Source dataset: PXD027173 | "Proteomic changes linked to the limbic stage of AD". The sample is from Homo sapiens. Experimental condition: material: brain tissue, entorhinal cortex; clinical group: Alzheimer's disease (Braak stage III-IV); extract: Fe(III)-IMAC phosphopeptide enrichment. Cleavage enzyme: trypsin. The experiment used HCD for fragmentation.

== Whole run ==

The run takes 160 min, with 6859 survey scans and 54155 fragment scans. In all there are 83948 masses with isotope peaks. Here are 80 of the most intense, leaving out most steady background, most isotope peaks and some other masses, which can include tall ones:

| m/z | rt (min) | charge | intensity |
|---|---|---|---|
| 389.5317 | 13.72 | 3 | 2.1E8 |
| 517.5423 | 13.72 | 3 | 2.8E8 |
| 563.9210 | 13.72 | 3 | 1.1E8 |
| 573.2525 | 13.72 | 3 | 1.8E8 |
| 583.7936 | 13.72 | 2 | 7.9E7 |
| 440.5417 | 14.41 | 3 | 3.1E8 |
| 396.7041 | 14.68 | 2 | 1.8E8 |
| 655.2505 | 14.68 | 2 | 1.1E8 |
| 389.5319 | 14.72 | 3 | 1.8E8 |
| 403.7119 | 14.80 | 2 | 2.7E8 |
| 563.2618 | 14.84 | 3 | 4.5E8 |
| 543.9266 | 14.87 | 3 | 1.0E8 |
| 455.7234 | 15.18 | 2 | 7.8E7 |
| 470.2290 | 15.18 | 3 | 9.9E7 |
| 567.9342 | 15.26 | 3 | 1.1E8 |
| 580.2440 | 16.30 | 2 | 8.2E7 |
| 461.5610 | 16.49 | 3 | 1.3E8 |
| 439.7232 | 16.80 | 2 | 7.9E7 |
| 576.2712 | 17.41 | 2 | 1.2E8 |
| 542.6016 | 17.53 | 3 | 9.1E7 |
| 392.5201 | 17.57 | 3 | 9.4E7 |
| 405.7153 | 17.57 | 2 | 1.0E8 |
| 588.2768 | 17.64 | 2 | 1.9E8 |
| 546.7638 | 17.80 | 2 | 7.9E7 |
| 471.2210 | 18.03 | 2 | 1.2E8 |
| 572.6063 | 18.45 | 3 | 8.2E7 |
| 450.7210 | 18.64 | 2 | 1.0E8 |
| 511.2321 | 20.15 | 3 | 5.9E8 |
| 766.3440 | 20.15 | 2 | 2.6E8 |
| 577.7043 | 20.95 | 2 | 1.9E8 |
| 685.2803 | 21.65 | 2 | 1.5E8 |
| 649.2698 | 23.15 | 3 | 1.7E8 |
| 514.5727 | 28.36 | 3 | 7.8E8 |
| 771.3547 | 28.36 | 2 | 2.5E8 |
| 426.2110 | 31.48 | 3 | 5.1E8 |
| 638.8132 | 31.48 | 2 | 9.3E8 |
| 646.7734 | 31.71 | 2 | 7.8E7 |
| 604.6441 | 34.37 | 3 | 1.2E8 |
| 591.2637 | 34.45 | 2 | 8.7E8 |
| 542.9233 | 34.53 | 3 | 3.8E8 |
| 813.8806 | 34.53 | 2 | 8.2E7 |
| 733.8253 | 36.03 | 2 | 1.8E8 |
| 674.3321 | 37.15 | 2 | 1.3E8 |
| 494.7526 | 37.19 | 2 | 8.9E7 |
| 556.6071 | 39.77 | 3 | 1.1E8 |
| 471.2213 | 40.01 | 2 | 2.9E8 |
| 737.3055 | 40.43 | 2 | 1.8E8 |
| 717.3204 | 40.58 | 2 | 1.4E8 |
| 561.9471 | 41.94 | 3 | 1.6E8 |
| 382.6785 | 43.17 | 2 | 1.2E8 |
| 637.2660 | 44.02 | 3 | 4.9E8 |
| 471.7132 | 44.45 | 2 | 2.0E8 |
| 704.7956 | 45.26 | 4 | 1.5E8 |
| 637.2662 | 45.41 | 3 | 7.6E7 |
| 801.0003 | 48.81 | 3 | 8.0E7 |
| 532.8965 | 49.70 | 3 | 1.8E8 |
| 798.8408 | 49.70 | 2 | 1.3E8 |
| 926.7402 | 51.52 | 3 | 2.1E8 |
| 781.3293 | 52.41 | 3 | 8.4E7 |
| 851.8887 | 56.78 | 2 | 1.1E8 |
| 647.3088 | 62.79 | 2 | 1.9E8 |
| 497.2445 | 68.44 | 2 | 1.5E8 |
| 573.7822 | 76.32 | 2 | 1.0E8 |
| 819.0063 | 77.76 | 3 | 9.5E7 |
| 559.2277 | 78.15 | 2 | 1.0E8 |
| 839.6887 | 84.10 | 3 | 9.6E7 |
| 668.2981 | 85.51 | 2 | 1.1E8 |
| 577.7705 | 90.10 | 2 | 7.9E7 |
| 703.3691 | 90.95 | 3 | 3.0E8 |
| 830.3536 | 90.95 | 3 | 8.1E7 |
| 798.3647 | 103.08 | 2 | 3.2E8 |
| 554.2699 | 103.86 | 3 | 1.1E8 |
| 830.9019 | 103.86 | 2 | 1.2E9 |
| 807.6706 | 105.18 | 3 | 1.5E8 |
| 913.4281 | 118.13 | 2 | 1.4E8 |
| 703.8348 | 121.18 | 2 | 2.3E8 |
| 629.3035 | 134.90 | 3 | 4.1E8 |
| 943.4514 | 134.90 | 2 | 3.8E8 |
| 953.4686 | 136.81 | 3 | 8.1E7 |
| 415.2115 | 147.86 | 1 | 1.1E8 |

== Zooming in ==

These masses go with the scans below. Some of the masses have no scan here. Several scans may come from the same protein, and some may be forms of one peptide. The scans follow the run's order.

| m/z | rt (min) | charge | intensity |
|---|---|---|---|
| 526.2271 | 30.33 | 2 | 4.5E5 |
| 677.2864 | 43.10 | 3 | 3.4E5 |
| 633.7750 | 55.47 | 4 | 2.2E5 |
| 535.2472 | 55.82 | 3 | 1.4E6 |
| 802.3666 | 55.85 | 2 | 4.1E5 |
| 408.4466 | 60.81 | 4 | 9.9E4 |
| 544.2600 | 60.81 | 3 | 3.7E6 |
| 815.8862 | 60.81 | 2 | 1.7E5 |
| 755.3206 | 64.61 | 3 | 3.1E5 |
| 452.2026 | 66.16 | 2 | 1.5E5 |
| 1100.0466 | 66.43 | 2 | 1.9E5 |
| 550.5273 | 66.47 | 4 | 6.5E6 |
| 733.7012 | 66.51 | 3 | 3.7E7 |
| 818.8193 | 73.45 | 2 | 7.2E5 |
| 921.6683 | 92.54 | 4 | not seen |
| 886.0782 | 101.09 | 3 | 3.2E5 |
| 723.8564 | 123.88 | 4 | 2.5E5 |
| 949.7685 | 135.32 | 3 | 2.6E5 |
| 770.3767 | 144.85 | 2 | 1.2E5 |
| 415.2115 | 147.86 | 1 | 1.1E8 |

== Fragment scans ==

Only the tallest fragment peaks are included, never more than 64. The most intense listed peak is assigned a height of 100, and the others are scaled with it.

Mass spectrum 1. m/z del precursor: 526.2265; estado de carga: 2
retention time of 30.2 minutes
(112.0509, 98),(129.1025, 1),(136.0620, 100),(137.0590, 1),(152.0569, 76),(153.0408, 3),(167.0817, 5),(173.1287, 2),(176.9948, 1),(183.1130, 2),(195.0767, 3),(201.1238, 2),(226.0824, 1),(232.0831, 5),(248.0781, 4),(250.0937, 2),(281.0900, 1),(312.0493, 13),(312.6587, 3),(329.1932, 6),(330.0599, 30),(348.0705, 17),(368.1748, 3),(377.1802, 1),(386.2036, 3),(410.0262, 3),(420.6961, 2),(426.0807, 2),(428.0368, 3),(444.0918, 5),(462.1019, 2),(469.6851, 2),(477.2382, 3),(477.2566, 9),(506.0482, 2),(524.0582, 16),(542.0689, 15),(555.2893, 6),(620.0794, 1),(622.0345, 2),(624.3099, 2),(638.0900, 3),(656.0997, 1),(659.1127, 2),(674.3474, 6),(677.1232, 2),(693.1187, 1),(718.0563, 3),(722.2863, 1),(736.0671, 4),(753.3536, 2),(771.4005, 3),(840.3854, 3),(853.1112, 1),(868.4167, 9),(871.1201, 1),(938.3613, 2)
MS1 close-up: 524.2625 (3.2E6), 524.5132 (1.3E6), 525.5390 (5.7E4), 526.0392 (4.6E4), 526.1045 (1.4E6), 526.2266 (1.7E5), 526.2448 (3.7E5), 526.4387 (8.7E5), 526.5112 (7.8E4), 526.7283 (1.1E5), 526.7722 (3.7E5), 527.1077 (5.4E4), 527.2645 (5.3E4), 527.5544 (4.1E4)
Assigned peaks:
- 173.1287: a2
- 183.1130: b2-H2O
- 201.1238: b2
- 312.6587: y6-H3PO4 2+
- 329.1932: y3
- 377.1802: y7-H3PO4 2+
- 420.6961: y8-H3PO4 2+
- 469.6851: y8 2+
- 477.2382: p-H3PO4 2+
- 555.2893: y5
- 624.3099: y6-H3PO4
- 722.2863: y6
- 753.3536: y7-H3PO4
- 840.3854: y8-H3PO4
- 938.3613: y8
Call: LSES[Phospho]PEPGR
Est. probability: 90%
From: Nesprin-1 (SYNE1, Q8NF91)

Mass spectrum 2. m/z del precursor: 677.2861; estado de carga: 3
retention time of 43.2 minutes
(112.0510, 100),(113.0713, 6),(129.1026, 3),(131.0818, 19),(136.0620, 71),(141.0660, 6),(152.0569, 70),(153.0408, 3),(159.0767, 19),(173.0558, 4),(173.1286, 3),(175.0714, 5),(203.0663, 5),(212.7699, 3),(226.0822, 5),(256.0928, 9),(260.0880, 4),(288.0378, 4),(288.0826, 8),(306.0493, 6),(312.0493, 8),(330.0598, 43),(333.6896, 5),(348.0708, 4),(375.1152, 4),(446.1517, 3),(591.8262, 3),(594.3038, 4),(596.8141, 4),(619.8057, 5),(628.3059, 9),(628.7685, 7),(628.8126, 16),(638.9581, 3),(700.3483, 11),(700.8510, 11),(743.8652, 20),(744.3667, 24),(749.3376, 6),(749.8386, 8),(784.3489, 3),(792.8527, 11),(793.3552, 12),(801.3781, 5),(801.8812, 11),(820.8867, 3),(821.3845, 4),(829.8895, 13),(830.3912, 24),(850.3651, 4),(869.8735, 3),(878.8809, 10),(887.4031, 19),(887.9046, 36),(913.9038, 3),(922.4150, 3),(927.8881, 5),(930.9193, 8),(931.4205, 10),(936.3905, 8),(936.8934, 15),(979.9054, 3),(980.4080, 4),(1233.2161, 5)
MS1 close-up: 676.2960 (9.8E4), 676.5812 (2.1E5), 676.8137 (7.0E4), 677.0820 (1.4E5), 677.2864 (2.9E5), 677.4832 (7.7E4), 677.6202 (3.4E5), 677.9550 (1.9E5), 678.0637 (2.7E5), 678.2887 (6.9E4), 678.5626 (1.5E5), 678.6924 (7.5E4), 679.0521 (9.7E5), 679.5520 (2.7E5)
Assigned peaks:
- 129.1026: y1-H2O
- 131.0818: a2
- 141.0660: b2-H2O
- 159.0767: b2
- 256.0928: b3-H2O
- 260.0880: int SDG
- 288.0826: int DGD
- 375.1152: int SDGD
- 446.1517: b5
- 700.3483: y12-H3PO4 2+
- 700.8510: y12-H3PO4 2+ iso1
- 743.8652: y13-H3PO4 2+
- 744.3667: y13-H3PO4 2+ iso1
- 749.3376: y12 2+
- 749.8386: y12 2+ iso1
- 792.8527: y13 2+
- 793.3552: y13 2+ iso1
- 801.3781: y14-H3PO4 2+
- 829.8895: y15-H3PO4 2+
- 830.3912: y15-H3PO4 2+ iso1
- 850.3651: y14 2+
- 869.8735: y15-H2O 2+
- 878.8809: y15 2+
- 887.4031: y16-H3PO4 2+
- 887.9046: y16-H3PO4 2+ iso1
- 930.9193: y17-H3PO4 2+
- 931.4205: y17-H3PO4 2+ iso1
- 936.3905: y16 2+
- 936.8934: y16 2+ iso1
- 979.9054: y17 2+
- 980.4080: y17 2+ iso1
Call: ASDGDSGTC[Carbamidomethyl]SPLRHS[Phospho]FQK
Est. probability: 60%
Other contenders: ASDGDSGTC[Carbamidomethyl]S[Phospho]PLRHSFQK (prob. 25%); something else (prob. 15%)
From: Alpha-adducin (ADD1, P35611)

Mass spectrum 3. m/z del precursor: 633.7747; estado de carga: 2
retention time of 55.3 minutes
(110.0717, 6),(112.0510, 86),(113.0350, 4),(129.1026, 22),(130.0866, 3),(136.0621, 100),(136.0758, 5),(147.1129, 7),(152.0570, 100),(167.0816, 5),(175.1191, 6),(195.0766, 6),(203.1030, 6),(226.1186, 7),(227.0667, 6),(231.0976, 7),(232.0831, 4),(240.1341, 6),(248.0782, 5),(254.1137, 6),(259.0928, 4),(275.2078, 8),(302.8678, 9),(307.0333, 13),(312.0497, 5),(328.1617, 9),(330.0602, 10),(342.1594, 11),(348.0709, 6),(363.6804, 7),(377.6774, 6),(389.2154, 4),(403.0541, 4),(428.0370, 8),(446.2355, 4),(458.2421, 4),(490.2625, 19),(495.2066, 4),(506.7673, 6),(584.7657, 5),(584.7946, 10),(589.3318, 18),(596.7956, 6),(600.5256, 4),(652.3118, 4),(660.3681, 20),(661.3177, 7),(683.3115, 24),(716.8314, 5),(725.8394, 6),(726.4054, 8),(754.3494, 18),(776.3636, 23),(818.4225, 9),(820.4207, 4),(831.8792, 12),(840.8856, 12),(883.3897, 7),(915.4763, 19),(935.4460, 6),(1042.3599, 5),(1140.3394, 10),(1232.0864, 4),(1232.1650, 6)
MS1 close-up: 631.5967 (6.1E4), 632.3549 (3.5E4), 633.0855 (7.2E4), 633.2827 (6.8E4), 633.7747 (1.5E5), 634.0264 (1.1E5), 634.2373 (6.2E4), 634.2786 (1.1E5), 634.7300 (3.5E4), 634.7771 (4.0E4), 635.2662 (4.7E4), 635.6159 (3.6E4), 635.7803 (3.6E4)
Assigned peaks: -
Call: no reliable match

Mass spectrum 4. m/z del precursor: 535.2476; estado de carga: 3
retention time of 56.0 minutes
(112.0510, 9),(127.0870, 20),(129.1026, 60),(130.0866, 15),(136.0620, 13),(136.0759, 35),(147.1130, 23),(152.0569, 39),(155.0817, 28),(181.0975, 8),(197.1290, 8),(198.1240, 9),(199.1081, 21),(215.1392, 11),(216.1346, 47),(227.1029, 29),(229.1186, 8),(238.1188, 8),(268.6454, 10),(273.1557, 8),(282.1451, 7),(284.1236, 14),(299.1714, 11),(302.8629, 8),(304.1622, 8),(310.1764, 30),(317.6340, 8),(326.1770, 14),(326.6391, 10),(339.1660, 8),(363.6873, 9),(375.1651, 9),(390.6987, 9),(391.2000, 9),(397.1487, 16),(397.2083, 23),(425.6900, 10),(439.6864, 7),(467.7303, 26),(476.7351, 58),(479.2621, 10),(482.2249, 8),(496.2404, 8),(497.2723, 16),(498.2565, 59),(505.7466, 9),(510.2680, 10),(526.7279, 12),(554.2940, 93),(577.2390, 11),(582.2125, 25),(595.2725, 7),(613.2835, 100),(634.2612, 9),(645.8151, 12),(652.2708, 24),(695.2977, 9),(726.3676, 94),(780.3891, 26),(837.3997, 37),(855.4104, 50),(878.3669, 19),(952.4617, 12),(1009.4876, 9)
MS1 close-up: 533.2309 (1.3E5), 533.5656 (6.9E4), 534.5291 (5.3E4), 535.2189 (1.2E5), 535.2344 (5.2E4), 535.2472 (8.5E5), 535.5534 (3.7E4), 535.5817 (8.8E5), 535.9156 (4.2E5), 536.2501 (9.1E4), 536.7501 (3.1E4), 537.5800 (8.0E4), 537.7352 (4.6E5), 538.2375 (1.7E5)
Assigned peaks:
- 127.0870: int GP-CO
- 129.1026: y1-H2O
- 130.0866: y1-NH3
- 136.0759: imm Y
- 147.1130: y1
- 155.0817: int GP
- 198.1240: b2-H2O
- 199.1081: y3 2+
- 216.1346: b2
- 227.1029: int PE
- 229.1186: int LD
- 284.1236: int GPE
- 299.1714: b3-H3PO4
- 310.1764: y2
- 317.6340: b6-H2O 2+
- 326.1770: b7-H3PO4 2+
- 326.6391: b6 2+
- 363.6873: y6 2+
- 375.1651: b7 2+
- 390.6987: b8-H3PO4 2+
- 391.2000: b8-H3PO4 2+ iso1
- 397.1487: b3
- 397.2083: y3
- 439.6864: b8 2+
- 467.7303: y8-H2O 2+
- 476.7351: y8 2+
- 482.2249: int PTGPE
- 496.2404: y9-H2O 2+
- 497.2723: b5-H3PO4
- 498.2565: y4
- 554.2940: b6-H3PO4
- 577.2390: b5-H2O
- 595.2725: y5-H2O
- 613.2835: y5
- 634.2612: b6-H2O
- 645.8151: y12-H3PO4 2+
- 652.2708: b6
- 726.3676: y6
- 780.3891: b8-H3PO4
- 837.3997: y7-H2O
- 855.4104: y7
- 878.3669: b8
- 952.4617: y8
- 1009.4876: y9
Call: SKT[Phospho]PTGPELDTSYK
Est. probability: 95%
From: Nesprin-1 (SYNE1, Q8NF91)

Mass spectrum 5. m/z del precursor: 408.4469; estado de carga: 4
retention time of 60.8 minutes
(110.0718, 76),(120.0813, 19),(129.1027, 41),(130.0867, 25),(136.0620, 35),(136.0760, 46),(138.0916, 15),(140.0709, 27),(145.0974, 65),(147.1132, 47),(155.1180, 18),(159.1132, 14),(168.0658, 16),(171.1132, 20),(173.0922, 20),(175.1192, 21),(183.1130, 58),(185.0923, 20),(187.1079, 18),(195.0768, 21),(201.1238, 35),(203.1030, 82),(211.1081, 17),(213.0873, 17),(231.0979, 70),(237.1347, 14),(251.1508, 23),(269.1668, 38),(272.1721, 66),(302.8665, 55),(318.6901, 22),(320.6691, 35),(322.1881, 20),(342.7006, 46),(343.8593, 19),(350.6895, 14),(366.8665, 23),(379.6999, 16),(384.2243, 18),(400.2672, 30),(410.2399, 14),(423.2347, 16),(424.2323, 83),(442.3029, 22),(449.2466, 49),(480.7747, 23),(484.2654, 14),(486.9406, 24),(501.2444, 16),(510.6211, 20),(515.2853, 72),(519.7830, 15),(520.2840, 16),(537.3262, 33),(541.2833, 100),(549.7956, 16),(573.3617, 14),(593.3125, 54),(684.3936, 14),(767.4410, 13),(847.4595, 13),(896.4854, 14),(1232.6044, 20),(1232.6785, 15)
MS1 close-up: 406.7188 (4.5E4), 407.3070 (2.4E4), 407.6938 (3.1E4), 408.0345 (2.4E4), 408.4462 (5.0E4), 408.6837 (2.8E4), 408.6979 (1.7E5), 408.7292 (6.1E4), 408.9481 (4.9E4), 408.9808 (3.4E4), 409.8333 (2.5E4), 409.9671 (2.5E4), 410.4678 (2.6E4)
Assigned peaks:
- 110.0718: imm H
- 120.0813: imm F
- 136.0760: imm Y
- 175.1192: y1
- 203.1030: a2
- 213.0873: b2-H2O
- 231.0979: b2
- 269.1668: y4 2+
- 272.1721: y2
- 342.7006: y5 2+
- 400.2672: y3
- 424.2323: y6 2+
- 480.7747: y7 2+
- 515.2853: y8-H3PO4 2+
- 537.3262: y4
- 684.3936: y5
- 847.4595: y6
Call: TEVSSS[Phospho]IYFHKPR
Est. probability: 75%
Other contenders: TEVS[Phospho]SSIYFHKPR (prob. 15%); TEVSS[Phospho]SIYFHKPR (prob. 10%)
From: G-protein coupled receptor 37-like 1 (GPR37L1, O60883)

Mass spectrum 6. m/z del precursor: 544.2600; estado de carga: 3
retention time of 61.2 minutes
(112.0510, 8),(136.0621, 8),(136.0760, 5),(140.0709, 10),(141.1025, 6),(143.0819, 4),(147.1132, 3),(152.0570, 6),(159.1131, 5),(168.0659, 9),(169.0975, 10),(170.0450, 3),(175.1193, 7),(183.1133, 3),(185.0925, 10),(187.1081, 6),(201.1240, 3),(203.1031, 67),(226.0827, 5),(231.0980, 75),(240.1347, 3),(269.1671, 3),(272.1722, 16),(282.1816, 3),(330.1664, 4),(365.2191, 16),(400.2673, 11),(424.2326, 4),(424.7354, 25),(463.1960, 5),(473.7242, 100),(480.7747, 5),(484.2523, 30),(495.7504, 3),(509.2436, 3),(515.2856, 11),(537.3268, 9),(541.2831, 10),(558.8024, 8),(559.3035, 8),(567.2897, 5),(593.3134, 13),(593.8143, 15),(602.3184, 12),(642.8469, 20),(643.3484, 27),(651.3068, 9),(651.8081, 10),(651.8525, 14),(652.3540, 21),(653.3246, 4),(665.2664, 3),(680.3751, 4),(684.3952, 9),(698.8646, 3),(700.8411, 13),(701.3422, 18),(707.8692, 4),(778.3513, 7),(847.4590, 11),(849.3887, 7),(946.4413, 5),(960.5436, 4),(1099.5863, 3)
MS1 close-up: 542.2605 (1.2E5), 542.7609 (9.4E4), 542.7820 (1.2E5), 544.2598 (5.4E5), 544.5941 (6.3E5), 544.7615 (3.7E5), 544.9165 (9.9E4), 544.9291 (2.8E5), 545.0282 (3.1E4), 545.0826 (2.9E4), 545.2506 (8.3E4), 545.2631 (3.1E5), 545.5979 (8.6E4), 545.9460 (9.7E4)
Assigned peaks:
- 136.0760: imm Y
- 175.1193: y1
- 203.1031: a2
- 231.0980: b2
- 269.1671: y4 2+
- 272.1722: y2
- 330.1664: b3
- 400.2673: y3
- 424.2326: y6 2+
- 480.7747: y7 2+
- 515.2856: y8-H3PO4 2+
- 537.3268: y4
- 558.8024: y9-H3PO4 2+
- 559.3035: y9-H3PO4 2+ iso1
- 602.3184: y10-H3PO4 2+
- 651.3068: y10 2+
- 651.8081: y10 2+ iso1
- 651.8525: y11-H3PO4 2+
- 652.3540: y11-H3PO4 2+ iso1
- 684.3952: y5
- 700.8411: y11 2+
- 701.3422: y11 2+ iso1
- 847.4590: y6
- 960.5436: y7
Call: TEVSSS[Phospho]IYFHKPR
Est. probability: 90%
Other contenders: TEVSS[Phospho]SIYFHKPR (prob. 10%)
From: G-protein coupled receptor 37-like 1 (GPR37L1, O60883)

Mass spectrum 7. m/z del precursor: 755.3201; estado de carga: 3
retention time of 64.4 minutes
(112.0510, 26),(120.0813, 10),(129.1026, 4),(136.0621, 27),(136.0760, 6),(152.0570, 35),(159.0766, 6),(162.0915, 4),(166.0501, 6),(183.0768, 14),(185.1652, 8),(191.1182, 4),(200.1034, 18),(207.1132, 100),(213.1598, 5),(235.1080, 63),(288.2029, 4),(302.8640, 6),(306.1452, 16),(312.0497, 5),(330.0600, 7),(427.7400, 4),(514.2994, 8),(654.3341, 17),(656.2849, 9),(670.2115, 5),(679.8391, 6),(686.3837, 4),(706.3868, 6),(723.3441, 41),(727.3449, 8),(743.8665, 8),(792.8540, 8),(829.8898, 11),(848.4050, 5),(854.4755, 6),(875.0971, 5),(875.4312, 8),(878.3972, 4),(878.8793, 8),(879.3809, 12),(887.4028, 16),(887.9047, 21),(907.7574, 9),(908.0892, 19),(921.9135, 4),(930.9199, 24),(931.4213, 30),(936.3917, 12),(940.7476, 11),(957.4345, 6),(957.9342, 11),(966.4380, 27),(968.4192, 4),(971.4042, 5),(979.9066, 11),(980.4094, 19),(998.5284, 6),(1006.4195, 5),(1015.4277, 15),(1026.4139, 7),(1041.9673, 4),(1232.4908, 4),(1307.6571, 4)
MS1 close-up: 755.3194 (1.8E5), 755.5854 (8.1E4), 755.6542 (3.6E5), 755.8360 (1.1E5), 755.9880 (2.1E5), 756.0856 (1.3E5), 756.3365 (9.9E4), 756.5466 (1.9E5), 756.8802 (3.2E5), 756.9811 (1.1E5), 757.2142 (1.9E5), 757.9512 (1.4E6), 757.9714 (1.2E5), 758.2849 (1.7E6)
Assigned peaks:
- 120.0813: imm F
- 129.1026: y1-H2O
- 159.0766: int AS
- 207.1132: a2
- 235.1080: b2
- 306.1452: b3
- 743.8665: y13-H3PO4 2+
- 792.8540: y13 2+
- 829.8898: y15-H3PO4 2+
- 878.8793: y15 2+
- 879.3809: y15 2+ iso1
- 887.4028: y16-H3PO4 2+
- 887.9047: y16-H3PO4 2+ iso1
- 930.9199: y17-H3PO4 2+
- 931.4213: y17-H3PO4 2+ iso1
- 936.3917: y16 2+
- 966.4380: y18-H3PO4 2+
- 979.9066: y17 2+
- 980.4094: y17 2+ iso1
- 1006.4195: y18-H2O 2+
- 1015.4277: y18 2+
Call: SFASDGDSGTC[Carbamidomethyl]SPLRHS[Phospho]FQK
Est. probability: 50%
Other contenders: SFASDGDSGTC[Carbamidomethyl]S[Phospho]PLRHSFQK (prob. 30%); SFASDGDS[Phospho]GTC[Carbamidomethyl]SPLRHSFQK (prob. 5%); something else (prob. 15%)
From: Alpha-adducin (ADD1, P35611)

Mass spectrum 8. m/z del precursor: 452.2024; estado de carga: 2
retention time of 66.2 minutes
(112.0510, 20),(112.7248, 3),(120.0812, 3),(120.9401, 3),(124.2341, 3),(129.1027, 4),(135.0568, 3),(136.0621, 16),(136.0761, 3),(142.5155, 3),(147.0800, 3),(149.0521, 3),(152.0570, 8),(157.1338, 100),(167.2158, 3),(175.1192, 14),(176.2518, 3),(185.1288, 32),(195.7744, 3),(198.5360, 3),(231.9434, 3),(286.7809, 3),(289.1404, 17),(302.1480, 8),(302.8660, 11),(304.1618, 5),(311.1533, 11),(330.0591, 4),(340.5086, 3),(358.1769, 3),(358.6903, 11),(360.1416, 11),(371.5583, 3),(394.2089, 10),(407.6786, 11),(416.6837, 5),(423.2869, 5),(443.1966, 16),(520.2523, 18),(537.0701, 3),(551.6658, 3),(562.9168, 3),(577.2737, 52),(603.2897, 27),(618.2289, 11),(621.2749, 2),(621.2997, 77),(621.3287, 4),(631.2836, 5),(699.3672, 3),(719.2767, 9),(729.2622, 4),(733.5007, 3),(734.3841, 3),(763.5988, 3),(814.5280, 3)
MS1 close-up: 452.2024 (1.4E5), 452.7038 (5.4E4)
Assigned peaks:
- 120.0812: imm F
- 157.1338: a2
- 175.1192: y1
- 185.1288: b2
- 304.1618: y2
- 311.1533: y5-H3PO4 2+
- 360.1416: y5 2+
- 407.6786: y6-H2O 2+
- 416.6837: y6 2+
- 443.1966: p-H2O 2+
- 520.2523: y4-H3PO4
- 618.2289: y4
- 621.2997: y5-H3PO4
- 719.2767: y5
- 734.3841: y6-H3PO4
Call: ALTS[Phospho]FER
Est. probability: 99%
From: Trifunctional enzyme subunit alpha, mitochondrial (HADHA, P40939)

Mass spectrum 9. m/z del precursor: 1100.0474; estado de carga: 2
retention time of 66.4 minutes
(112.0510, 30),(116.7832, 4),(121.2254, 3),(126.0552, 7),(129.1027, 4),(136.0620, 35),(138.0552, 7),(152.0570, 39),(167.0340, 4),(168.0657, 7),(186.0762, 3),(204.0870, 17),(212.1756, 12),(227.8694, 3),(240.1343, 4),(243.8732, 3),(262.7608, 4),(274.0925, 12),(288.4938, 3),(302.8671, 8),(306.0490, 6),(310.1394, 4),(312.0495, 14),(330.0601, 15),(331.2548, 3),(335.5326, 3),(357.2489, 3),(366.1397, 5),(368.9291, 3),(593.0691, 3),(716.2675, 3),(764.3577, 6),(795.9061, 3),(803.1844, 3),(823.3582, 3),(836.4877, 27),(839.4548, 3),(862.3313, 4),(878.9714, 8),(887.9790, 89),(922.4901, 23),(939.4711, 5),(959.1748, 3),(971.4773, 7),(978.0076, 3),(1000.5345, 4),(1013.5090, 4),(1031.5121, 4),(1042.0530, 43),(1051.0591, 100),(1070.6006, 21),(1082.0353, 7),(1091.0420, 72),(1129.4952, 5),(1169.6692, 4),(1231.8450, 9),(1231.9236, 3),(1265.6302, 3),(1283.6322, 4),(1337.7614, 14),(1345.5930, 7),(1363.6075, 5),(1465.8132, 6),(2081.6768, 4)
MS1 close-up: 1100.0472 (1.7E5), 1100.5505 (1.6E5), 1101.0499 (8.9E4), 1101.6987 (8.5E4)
Assigned peaks:
- 129.1027: y1-H2O
- 240.1343: b2-H2O
- 310.1394: int PPD
- 357.2489: y3
- 716.2675: b6-H2O
- 764.3577: b7-H3PO4
- 836.4877: y8
- 839.4548: y16 2+
- 862.3313: b7
- 878.9714: y17-H2O 2+
- 887.9790: y17 2+
- 922.4901: y18-H3PO4 2+
- 971.4773: y18 2+
- 978.0076: b19-H3PO4 2+
- 1031.5121: b10-H3PO4
- 1051.0591: p-H3PO4 2+
- 1070.6006: y10
- 1091.0420: p-H2O 2+
- 1129.4952: b10
- 1169.6692: y11
- 1265.6302: b12-H3PO4
- 1337.7614: y13
- 1345.5930: b12-H2O
- 1363.6075: b12
- 1465.8132: y14
Call: EKS[Phospho]PPDQPAVPHPPPSTPIK
Est. probability: 99%
From: Alpha-adducin (ADD1, P35611)

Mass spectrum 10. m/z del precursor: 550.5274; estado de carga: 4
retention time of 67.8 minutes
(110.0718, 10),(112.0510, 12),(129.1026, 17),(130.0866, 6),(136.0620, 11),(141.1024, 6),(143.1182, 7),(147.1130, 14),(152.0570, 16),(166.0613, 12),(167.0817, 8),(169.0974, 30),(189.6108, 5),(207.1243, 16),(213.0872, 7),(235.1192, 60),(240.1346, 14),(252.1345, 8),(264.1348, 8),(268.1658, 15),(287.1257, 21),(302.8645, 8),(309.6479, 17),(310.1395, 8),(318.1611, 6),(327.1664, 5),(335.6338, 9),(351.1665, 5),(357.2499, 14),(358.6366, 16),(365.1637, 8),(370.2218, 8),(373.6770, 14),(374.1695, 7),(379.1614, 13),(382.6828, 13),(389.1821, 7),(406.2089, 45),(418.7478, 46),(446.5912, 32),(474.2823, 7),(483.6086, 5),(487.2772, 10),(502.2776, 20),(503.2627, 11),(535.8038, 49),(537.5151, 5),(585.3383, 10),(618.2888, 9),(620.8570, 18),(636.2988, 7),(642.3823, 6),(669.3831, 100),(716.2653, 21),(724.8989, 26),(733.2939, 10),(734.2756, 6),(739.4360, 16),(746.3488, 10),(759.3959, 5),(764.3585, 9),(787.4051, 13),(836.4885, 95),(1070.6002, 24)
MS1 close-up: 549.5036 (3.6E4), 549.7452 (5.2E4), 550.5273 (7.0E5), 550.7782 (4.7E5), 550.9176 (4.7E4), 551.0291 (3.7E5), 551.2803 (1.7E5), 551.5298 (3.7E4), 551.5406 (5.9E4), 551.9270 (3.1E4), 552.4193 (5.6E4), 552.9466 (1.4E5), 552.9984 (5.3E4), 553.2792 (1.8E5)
The same neutral mass as scan 9, at another charge. The peaks in common include that scan's y3, y8 and y10.
Assigned peaks:
- 110.0718: imm H
- 129.1026: y1-H2O
- 130.0866: y1-NH3
- 141.1024: int PA-CO
- 147.1130: y1
- 169.0974: int PA
- 207.1243: int PH-CO
- 213.0872: int PD
- 235.1192: int PH
- 240.1346: b2-H2O
- 268.1658: int PAV
- 310.1395: int PPD
- 327.1664: b3-H3PO4
- 357.2499: y3
- 358.6366: b6-H2O 2+
- 370.2218: y7 2+
- 382.6828: b7-H3PO4 2+
- 418.7478: y8 2+
- 446.5912: y13 3+
- 487.2772: y9 2+
- 502.2776: int PAVPH
- 535.8038: y10 2+
- 585.3383: y11 2+
- 620.8570: y12 2+
- 636.2988: b6-H3PO4
- 642.3823: y6
- 669.3831: y13 2+
- 716.2653: b6-H2O
- 724.8989: y14-NH3 2+
- 734.2756: b6
- 739.4360: y7
- 764.3585: b7-H3PO4
- 836.4885: y8
- 1070.6002: y10
Call: EKS[Phospho]PPDQPAVPHPPPSTPIK
Est. probability: 99%
From: Alpha-adducin (ADD1, P35611)

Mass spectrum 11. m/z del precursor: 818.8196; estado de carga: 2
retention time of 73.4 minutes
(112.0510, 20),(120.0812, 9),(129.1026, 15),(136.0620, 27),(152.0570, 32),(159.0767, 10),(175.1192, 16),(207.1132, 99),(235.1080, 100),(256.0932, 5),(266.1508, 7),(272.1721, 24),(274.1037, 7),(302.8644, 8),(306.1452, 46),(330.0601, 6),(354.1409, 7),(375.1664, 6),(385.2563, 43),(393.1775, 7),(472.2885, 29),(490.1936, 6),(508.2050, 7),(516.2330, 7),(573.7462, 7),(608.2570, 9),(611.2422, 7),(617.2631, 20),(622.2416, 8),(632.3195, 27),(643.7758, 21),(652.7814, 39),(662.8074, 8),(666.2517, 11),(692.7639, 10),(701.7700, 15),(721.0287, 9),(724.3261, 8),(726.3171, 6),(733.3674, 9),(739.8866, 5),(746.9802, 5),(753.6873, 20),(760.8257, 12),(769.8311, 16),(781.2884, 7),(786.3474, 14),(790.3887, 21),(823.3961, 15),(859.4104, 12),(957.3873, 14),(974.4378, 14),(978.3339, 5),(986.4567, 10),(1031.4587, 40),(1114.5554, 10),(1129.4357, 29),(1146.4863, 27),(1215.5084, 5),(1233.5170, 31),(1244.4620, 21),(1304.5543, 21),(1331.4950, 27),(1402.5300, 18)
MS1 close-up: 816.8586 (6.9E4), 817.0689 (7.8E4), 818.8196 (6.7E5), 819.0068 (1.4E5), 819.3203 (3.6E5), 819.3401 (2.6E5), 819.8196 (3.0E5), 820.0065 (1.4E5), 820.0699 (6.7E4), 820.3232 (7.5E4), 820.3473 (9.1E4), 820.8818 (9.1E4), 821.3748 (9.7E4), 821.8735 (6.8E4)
Assigned peaks:
- 120.0812: imm F
- 159.0767: int AS
- 175.1192: y1
- 207.1132: a2
- 235.1080: b2
- 256.0932: int ASD-H2O
- 274.1037: int ASD
- 306.1452: b3
- 375.1664: b4-H2O
- 385.2563: y3
- 393.1775: b4
- 472.2885: y4
- 490.1936: b5-H2O
- 508.2050: b5
- 516.2330: y10-H3PO4 2+
- 573.7462: y11-H3PO4 2+
- 617.2631: y12-H3PO4 2+
- 632.3195: y5
- 652.7814: y13-H3PO4 2+
- 666.2517: y12 2+
- 692.7639: y13-H2O 2+
- 701.7700: y13 2+
- 726.3171: y14-H3PO4 2+
- 733.3674: y6
- 769.8311: p-H3PO4 2+
- 790.3887: y7
- 859.4104: y8-H3PO4
- 957.3873: y8
- 974.4378: y9-H3PO4
- 1031.4587: y10-H3PO4
- 1129.4357: y10
- 1146.4863: y11-H3PO4
- 1233.5170: y12-H3PO4
- 1244.4620: y11
- 1304.5543: y13-H3PO4
- 1331.4950: y12
- 1402.5300: y13
Call: SFASDGDS[Phospho]GTC[Carbamidomethyl]SPLR
Est. probability: 99%
From: Alpha-adducin (ADD1, P35611)

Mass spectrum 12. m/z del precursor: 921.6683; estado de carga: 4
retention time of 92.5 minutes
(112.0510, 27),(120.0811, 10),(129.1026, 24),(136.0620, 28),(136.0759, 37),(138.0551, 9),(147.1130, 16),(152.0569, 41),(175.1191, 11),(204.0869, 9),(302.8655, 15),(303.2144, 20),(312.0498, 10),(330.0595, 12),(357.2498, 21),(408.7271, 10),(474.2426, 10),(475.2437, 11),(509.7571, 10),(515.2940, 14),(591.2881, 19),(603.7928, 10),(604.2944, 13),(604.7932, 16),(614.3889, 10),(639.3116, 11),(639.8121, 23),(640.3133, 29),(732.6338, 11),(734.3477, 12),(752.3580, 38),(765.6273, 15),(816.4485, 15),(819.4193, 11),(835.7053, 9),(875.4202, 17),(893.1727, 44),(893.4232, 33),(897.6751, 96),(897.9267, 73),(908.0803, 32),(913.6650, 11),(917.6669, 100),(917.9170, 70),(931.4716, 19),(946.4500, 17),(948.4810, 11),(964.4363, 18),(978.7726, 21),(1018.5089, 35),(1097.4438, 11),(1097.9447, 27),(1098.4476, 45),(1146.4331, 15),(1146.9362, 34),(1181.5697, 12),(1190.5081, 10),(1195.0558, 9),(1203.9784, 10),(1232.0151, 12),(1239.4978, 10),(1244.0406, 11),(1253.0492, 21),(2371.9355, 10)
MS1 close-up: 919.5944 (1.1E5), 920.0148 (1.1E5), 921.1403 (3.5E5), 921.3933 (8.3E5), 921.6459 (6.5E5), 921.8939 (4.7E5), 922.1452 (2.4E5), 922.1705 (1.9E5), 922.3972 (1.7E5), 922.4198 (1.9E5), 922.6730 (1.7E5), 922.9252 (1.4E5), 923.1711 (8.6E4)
Assigned peaks:
- 120.0811: imm F
- 147.1130: y1
- 474.2426: y9 2+
- 591.2881: y11 2+
- 639.8121: y12 2+
- 640.3133: y12 2+ iso1
- 1181.5697: y11
Call: C[Carbamidomethyl]EENSVSPIGC[Carbamidomethyl]NSSDPADFEPIPSFSGFPLDSPK
Est. probability: 25%
Other contenders: TQEQEQSYSSGDSDVSRC[Carbamidomethyl]SSPHSVLGKDEQINK as its M+1 isotope (prob. 15%); something else (prob. 60%)
From: Zinc finger protein 318 (ZNF318, Q5VUA4), if the peptide is right

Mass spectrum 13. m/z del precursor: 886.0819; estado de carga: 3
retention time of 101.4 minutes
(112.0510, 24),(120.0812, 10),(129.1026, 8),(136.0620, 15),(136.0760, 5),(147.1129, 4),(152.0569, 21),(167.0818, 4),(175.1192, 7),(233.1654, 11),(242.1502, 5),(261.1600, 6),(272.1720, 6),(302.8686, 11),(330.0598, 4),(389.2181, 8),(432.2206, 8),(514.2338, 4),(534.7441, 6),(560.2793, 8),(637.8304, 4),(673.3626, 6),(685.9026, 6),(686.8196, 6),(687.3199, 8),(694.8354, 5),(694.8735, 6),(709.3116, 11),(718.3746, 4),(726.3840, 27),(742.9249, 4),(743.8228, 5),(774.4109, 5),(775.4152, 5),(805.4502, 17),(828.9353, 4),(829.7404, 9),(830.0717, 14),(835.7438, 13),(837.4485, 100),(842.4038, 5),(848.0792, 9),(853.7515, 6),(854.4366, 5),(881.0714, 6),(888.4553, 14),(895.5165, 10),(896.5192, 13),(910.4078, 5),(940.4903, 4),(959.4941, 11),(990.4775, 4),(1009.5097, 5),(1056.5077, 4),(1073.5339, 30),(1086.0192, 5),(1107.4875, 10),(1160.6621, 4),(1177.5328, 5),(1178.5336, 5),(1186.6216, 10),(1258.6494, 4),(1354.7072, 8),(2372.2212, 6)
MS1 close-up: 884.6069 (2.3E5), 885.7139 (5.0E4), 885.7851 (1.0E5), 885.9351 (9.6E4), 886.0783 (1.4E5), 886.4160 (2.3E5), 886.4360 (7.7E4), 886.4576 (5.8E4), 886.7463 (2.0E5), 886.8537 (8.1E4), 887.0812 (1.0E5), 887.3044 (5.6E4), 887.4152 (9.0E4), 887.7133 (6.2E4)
Assigned peaks:
- 120.0812: imm F
- 175.1192: y1
- 233.1654: a2
- 261.1600: b2
- 389.2181: b3
- 432.2206: y3
- 560.2793: y4
- 673.3626: y5
- 686.8196: b12-H3PO4 2+
- 687.3199: b12-H3PO4 2+ iso1
- 726.3840: y13 2+
- 774.4109: y6
- 888.4553: y7
- 910.4078: b7
- 940.4903: b8-H3PO4
- 959.4941: y8
- 1056.5077: y9-NH3
- 1073.5339: y9
- 1107.4875: b9-H3PO4
- 1186.6216: y10
- 1354.7072: y12
Call: FLQKS[Phospho]PEQS[Phospho]PPAINANTLQQER
Est. probability: 99%
From: Lysosomal cholesterol signaling protein (GPR155, Q7Z3F1)

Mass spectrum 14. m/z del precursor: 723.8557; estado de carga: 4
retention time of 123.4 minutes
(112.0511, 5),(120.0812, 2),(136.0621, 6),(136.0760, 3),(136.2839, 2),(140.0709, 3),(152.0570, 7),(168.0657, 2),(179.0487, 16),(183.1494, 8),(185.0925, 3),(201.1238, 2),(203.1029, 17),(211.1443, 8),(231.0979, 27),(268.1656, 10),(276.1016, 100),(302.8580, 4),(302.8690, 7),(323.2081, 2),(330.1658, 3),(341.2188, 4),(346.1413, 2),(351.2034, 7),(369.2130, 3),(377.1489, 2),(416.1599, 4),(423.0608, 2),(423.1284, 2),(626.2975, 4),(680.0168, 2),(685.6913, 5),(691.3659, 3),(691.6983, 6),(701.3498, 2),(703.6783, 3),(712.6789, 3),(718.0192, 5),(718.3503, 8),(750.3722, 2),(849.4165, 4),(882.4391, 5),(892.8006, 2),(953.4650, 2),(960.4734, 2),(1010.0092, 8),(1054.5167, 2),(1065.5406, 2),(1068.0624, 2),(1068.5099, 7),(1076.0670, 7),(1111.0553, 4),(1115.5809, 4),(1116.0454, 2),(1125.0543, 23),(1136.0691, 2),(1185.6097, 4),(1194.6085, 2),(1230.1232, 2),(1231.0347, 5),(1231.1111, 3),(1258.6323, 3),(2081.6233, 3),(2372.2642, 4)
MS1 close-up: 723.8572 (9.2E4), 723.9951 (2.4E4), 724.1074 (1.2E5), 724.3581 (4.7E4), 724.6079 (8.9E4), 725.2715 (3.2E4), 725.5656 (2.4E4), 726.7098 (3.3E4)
Assigned peaks:
- 120.0812: imm F
- 136.0760: imm Y
- 179.0487: y1
- 183.1494: int PL-CO
- 201.1238: int SI
- 203.1029: a2
- 211.1443: int PL
- 231.0979: b2
- 268.1656: int PLG
- 276.1016: y2
- 330.1658: b3
- 369.2130: int PLGT
- 377.1489: y3
- 416.1599: y4-H2O
- 626.2975: y6-H2O
- 712.6789: b18 3+
- 750.3722: b19 3+
- 1068.5099: b18 2+
- 1076.0670: b19-H3PO4 2+
- 1116.0454: b19-H2O 2+
- 1125.0543: b19 2+
- 1230.1232: b21 2+
- 1258.6323: b22 2+
Call: TEVSSSIYFHKPRES[Phospho]PPLLPLGTPC[Carbamidomethyl]
Est. probability: 65%
Other contenders: TEVSSS[Phospho]IYFHKPRESPPLLPLGTPC[Carbamidomethyl] (prob. 10%); TEVS[Phospho]SSIYFHKPRESPPLLPLGTPC[Carbamidomethyl] (prob. 5%); TEVSS[Phospho]SIYFHKPRESPPLLPLGTPC[Carbamidomethyl] (prob. 5%); something else (prob. 15%)
From: G-protein coupled receptor 37-like 1 (GPR37L1, O60883)

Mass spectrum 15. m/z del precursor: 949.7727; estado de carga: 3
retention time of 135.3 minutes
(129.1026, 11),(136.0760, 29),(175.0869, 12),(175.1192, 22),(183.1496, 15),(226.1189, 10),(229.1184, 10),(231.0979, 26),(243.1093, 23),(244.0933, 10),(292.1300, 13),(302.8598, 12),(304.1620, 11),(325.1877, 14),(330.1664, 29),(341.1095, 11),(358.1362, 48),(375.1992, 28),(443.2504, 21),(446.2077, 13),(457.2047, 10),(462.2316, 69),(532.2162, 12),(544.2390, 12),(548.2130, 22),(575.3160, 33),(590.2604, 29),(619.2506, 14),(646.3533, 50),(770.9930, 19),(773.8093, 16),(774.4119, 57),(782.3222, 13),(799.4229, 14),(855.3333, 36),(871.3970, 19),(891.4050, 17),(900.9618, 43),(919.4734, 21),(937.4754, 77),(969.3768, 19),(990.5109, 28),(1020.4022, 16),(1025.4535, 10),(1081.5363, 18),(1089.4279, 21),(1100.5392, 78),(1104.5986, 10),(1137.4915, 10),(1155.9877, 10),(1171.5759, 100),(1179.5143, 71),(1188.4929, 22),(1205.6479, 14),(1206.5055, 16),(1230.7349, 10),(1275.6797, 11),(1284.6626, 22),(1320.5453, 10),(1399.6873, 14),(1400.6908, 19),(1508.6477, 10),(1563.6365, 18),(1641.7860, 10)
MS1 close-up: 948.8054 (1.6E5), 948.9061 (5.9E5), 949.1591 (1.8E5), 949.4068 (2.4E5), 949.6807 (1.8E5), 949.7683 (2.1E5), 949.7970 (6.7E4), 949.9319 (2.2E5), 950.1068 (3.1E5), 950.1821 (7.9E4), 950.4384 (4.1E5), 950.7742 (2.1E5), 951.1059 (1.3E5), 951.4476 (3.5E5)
Assigned peaks:
- 136.0760: imm Y
- 175.1192: y1
- 229.1184: int DI
- 243.1093: int NQ
- 244.0933: int QD
- 292.1300: int YQ
- 304.1620: y2
- 358.1362: int NQD
- 375.1992: y3
- 457.2047: int VNQD
- 462.2316: y4
- 532.2162: int PS[Phospho]PVA
- 548.2130: b5
- 575.3160: y5
- 619.2506: b6
- 646.3533: y6
- 774.4119: y7
- 919.4734: y8-H2O
- 937.4754: y8
- 1020.4022: b10
- 1089.4279: b11-H2O
- 1100.5392: y9
- 1171.5759: y10
- 1188.4929: b12-H2O
- 1206.5055: b12
- 1284.6626: y11
- 1320.5453: b13
- 1399.6873: y12
- 1400.6908: y12 iso1
- 1563.6365: b15
- 1641.7860: y14
Call: SPS[Phospho]PVANTDASVNQDIAYYQALSAER
Est. probability: 50%
Other contenders: S[Phospho]PSPVANTDASVNQDIAYYQALSAER (prob. 40%)
From: Nesprin-1 (SYNE1, Q8NF91)

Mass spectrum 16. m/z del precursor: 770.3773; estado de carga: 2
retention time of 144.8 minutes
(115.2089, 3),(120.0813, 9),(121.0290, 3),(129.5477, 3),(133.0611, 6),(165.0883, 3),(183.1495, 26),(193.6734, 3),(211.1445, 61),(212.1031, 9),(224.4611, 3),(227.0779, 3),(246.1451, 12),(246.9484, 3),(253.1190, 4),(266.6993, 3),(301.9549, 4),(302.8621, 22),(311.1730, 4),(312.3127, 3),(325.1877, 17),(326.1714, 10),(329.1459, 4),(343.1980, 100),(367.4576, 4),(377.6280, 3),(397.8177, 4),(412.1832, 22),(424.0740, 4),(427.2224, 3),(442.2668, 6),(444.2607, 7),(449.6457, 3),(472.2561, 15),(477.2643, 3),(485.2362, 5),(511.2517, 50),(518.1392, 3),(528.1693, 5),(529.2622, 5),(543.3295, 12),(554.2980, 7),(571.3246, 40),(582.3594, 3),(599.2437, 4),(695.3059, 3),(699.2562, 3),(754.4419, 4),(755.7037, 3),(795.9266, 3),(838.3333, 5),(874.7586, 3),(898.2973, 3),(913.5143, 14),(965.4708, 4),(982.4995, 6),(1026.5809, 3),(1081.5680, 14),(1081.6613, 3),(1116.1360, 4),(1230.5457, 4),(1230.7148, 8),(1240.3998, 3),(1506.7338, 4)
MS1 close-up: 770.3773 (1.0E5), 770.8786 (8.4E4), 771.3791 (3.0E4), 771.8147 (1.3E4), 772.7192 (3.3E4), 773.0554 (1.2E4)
Assigned peaks:
- 120.0813: imm F
- 133.0611: y1
- 246.1451: y2
- 311.1730: int VPN
- 325.1877: y3-H2O
- 326.1714: y3-NH3
- 343.1980: y3
- 442.2668: y4
- 472.2561: int PNLF
- 528.1693: b5
- 529.2622: b6-H3PO4
- 571.3246: int PNLFV
- 838.3333: b8
- 913.5143: y8
Call: TSTS[Phospho]AVPNLFVPLN
Est. probability: 65%
Other contenders: TS[Phospho]TSAVPNLFVPLN (prob. 15%); TST[Phospho]SAVPNLFVPLN (prob. 10%); T[Phospho]STSAVPNLFVPLN (prob. 10%)
From: Alpha-adducin (ADD1, P35611)

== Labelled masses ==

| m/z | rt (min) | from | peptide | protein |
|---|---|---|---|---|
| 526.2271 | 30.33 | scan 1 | LSES[Phospho]PEPGR | SYNE1 |
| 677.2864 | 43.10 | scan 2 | ASDGDSGTC[Carbamidomethyl]SPLRHS[Phospho]FQK (site uncertain) | ADD1 |
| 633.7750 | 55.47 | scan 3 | unknown | - |
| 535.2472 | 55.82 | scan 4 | SKT[Phospho]PTGPELDTSYK | SYNE1 |
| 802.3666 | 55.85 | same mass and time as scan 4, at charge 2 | SKT[Phospho]PTGPELDTSYK | SYNE1 |
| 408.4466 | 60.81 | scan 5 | TEVSSS[Phospho]IYFHKPR (site uncertain) | GPR37L1 |
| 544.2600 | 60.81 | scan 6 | TEVSSS[Phospho]IYFHKPR (site uncertain) | GPR37L1 |
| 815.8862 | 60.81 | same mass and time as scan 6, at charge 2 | TEVSSS[Phospho]IYFHKPR (site uncertain) | GPR37L1 |
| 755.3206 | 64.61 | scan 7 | SFASDGDSGTC[Carbamidomethyl]SPLRHS[Phospho]FQK (site uncertain) | ADD1 |
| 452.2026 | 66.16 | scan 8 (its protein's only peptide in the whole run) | ALTS[Phospho]FER | HADHA (rests on one peptide) |
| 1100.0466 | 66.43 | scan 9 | EKS[Phospho]PPDQPAVPHPPPSTPIK | ADD1 |
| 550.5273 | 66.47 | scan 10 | EKS[Phospho]PPDQPAVPHPPPSTPIK | ADD1 |
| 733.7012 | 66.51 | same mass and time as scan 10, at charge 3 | EKS[Phospho]PPDQPAVPHPPPSTPIK | ADD1 |
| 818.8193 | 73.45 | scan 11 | SFASDGDS[Phospho]GTC[Carbamidomethyl]SPLR | ADD1 |
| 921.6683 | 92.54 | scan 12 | C[Carbamidomethyl]EENSVSPIGC[Carbamidomethyl]NSSDPADFEPIPSFSGFPLDSPK (only a guess) | ZNF318, if the peptide is right |
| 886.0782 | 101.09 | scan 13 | FLQKS[Phospho]PEQS[Phospho]PPAINANTLQQER | GPR155 |
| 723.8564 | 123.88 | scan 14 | TEVSSSIYFHKPRES[Phospho]PPLLPLGTPC[Carbamidomethyl] (site uncertain) | GPR37L1 |
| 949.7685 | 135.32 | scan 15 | SPS[Phospho]PVANTDASVNQDIAYYQALSAER (site uncertain) | SYNE1 |
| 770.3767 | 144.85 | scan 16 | TSTS[Phospho]AVPNLFVPLN (site uncertain) | ADD1 |
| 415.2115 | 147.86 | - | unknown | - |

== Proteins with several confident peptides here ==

- Scans 1, 4 and 15: 3 peptides of Nesprin-1 (SYNE1, Q8NF91). These scans cover residues 5881-5906, 5986-5994 and 8358-8371 of its 8797 residues.
- Scans 2, 7, 9, 10, 11 and 16: 5 peptides of Alpha-adducin (ADD1, P35611). These scans cover residues 420-439, 480-493 and 598-617 of its 737 residues.
- Scans 5, 6 and 14: 2 peptides of G-protein coupled receptor 37-like 1 (GPR37L1, O60883). These scans cover residues 457-481 of its 481 residues.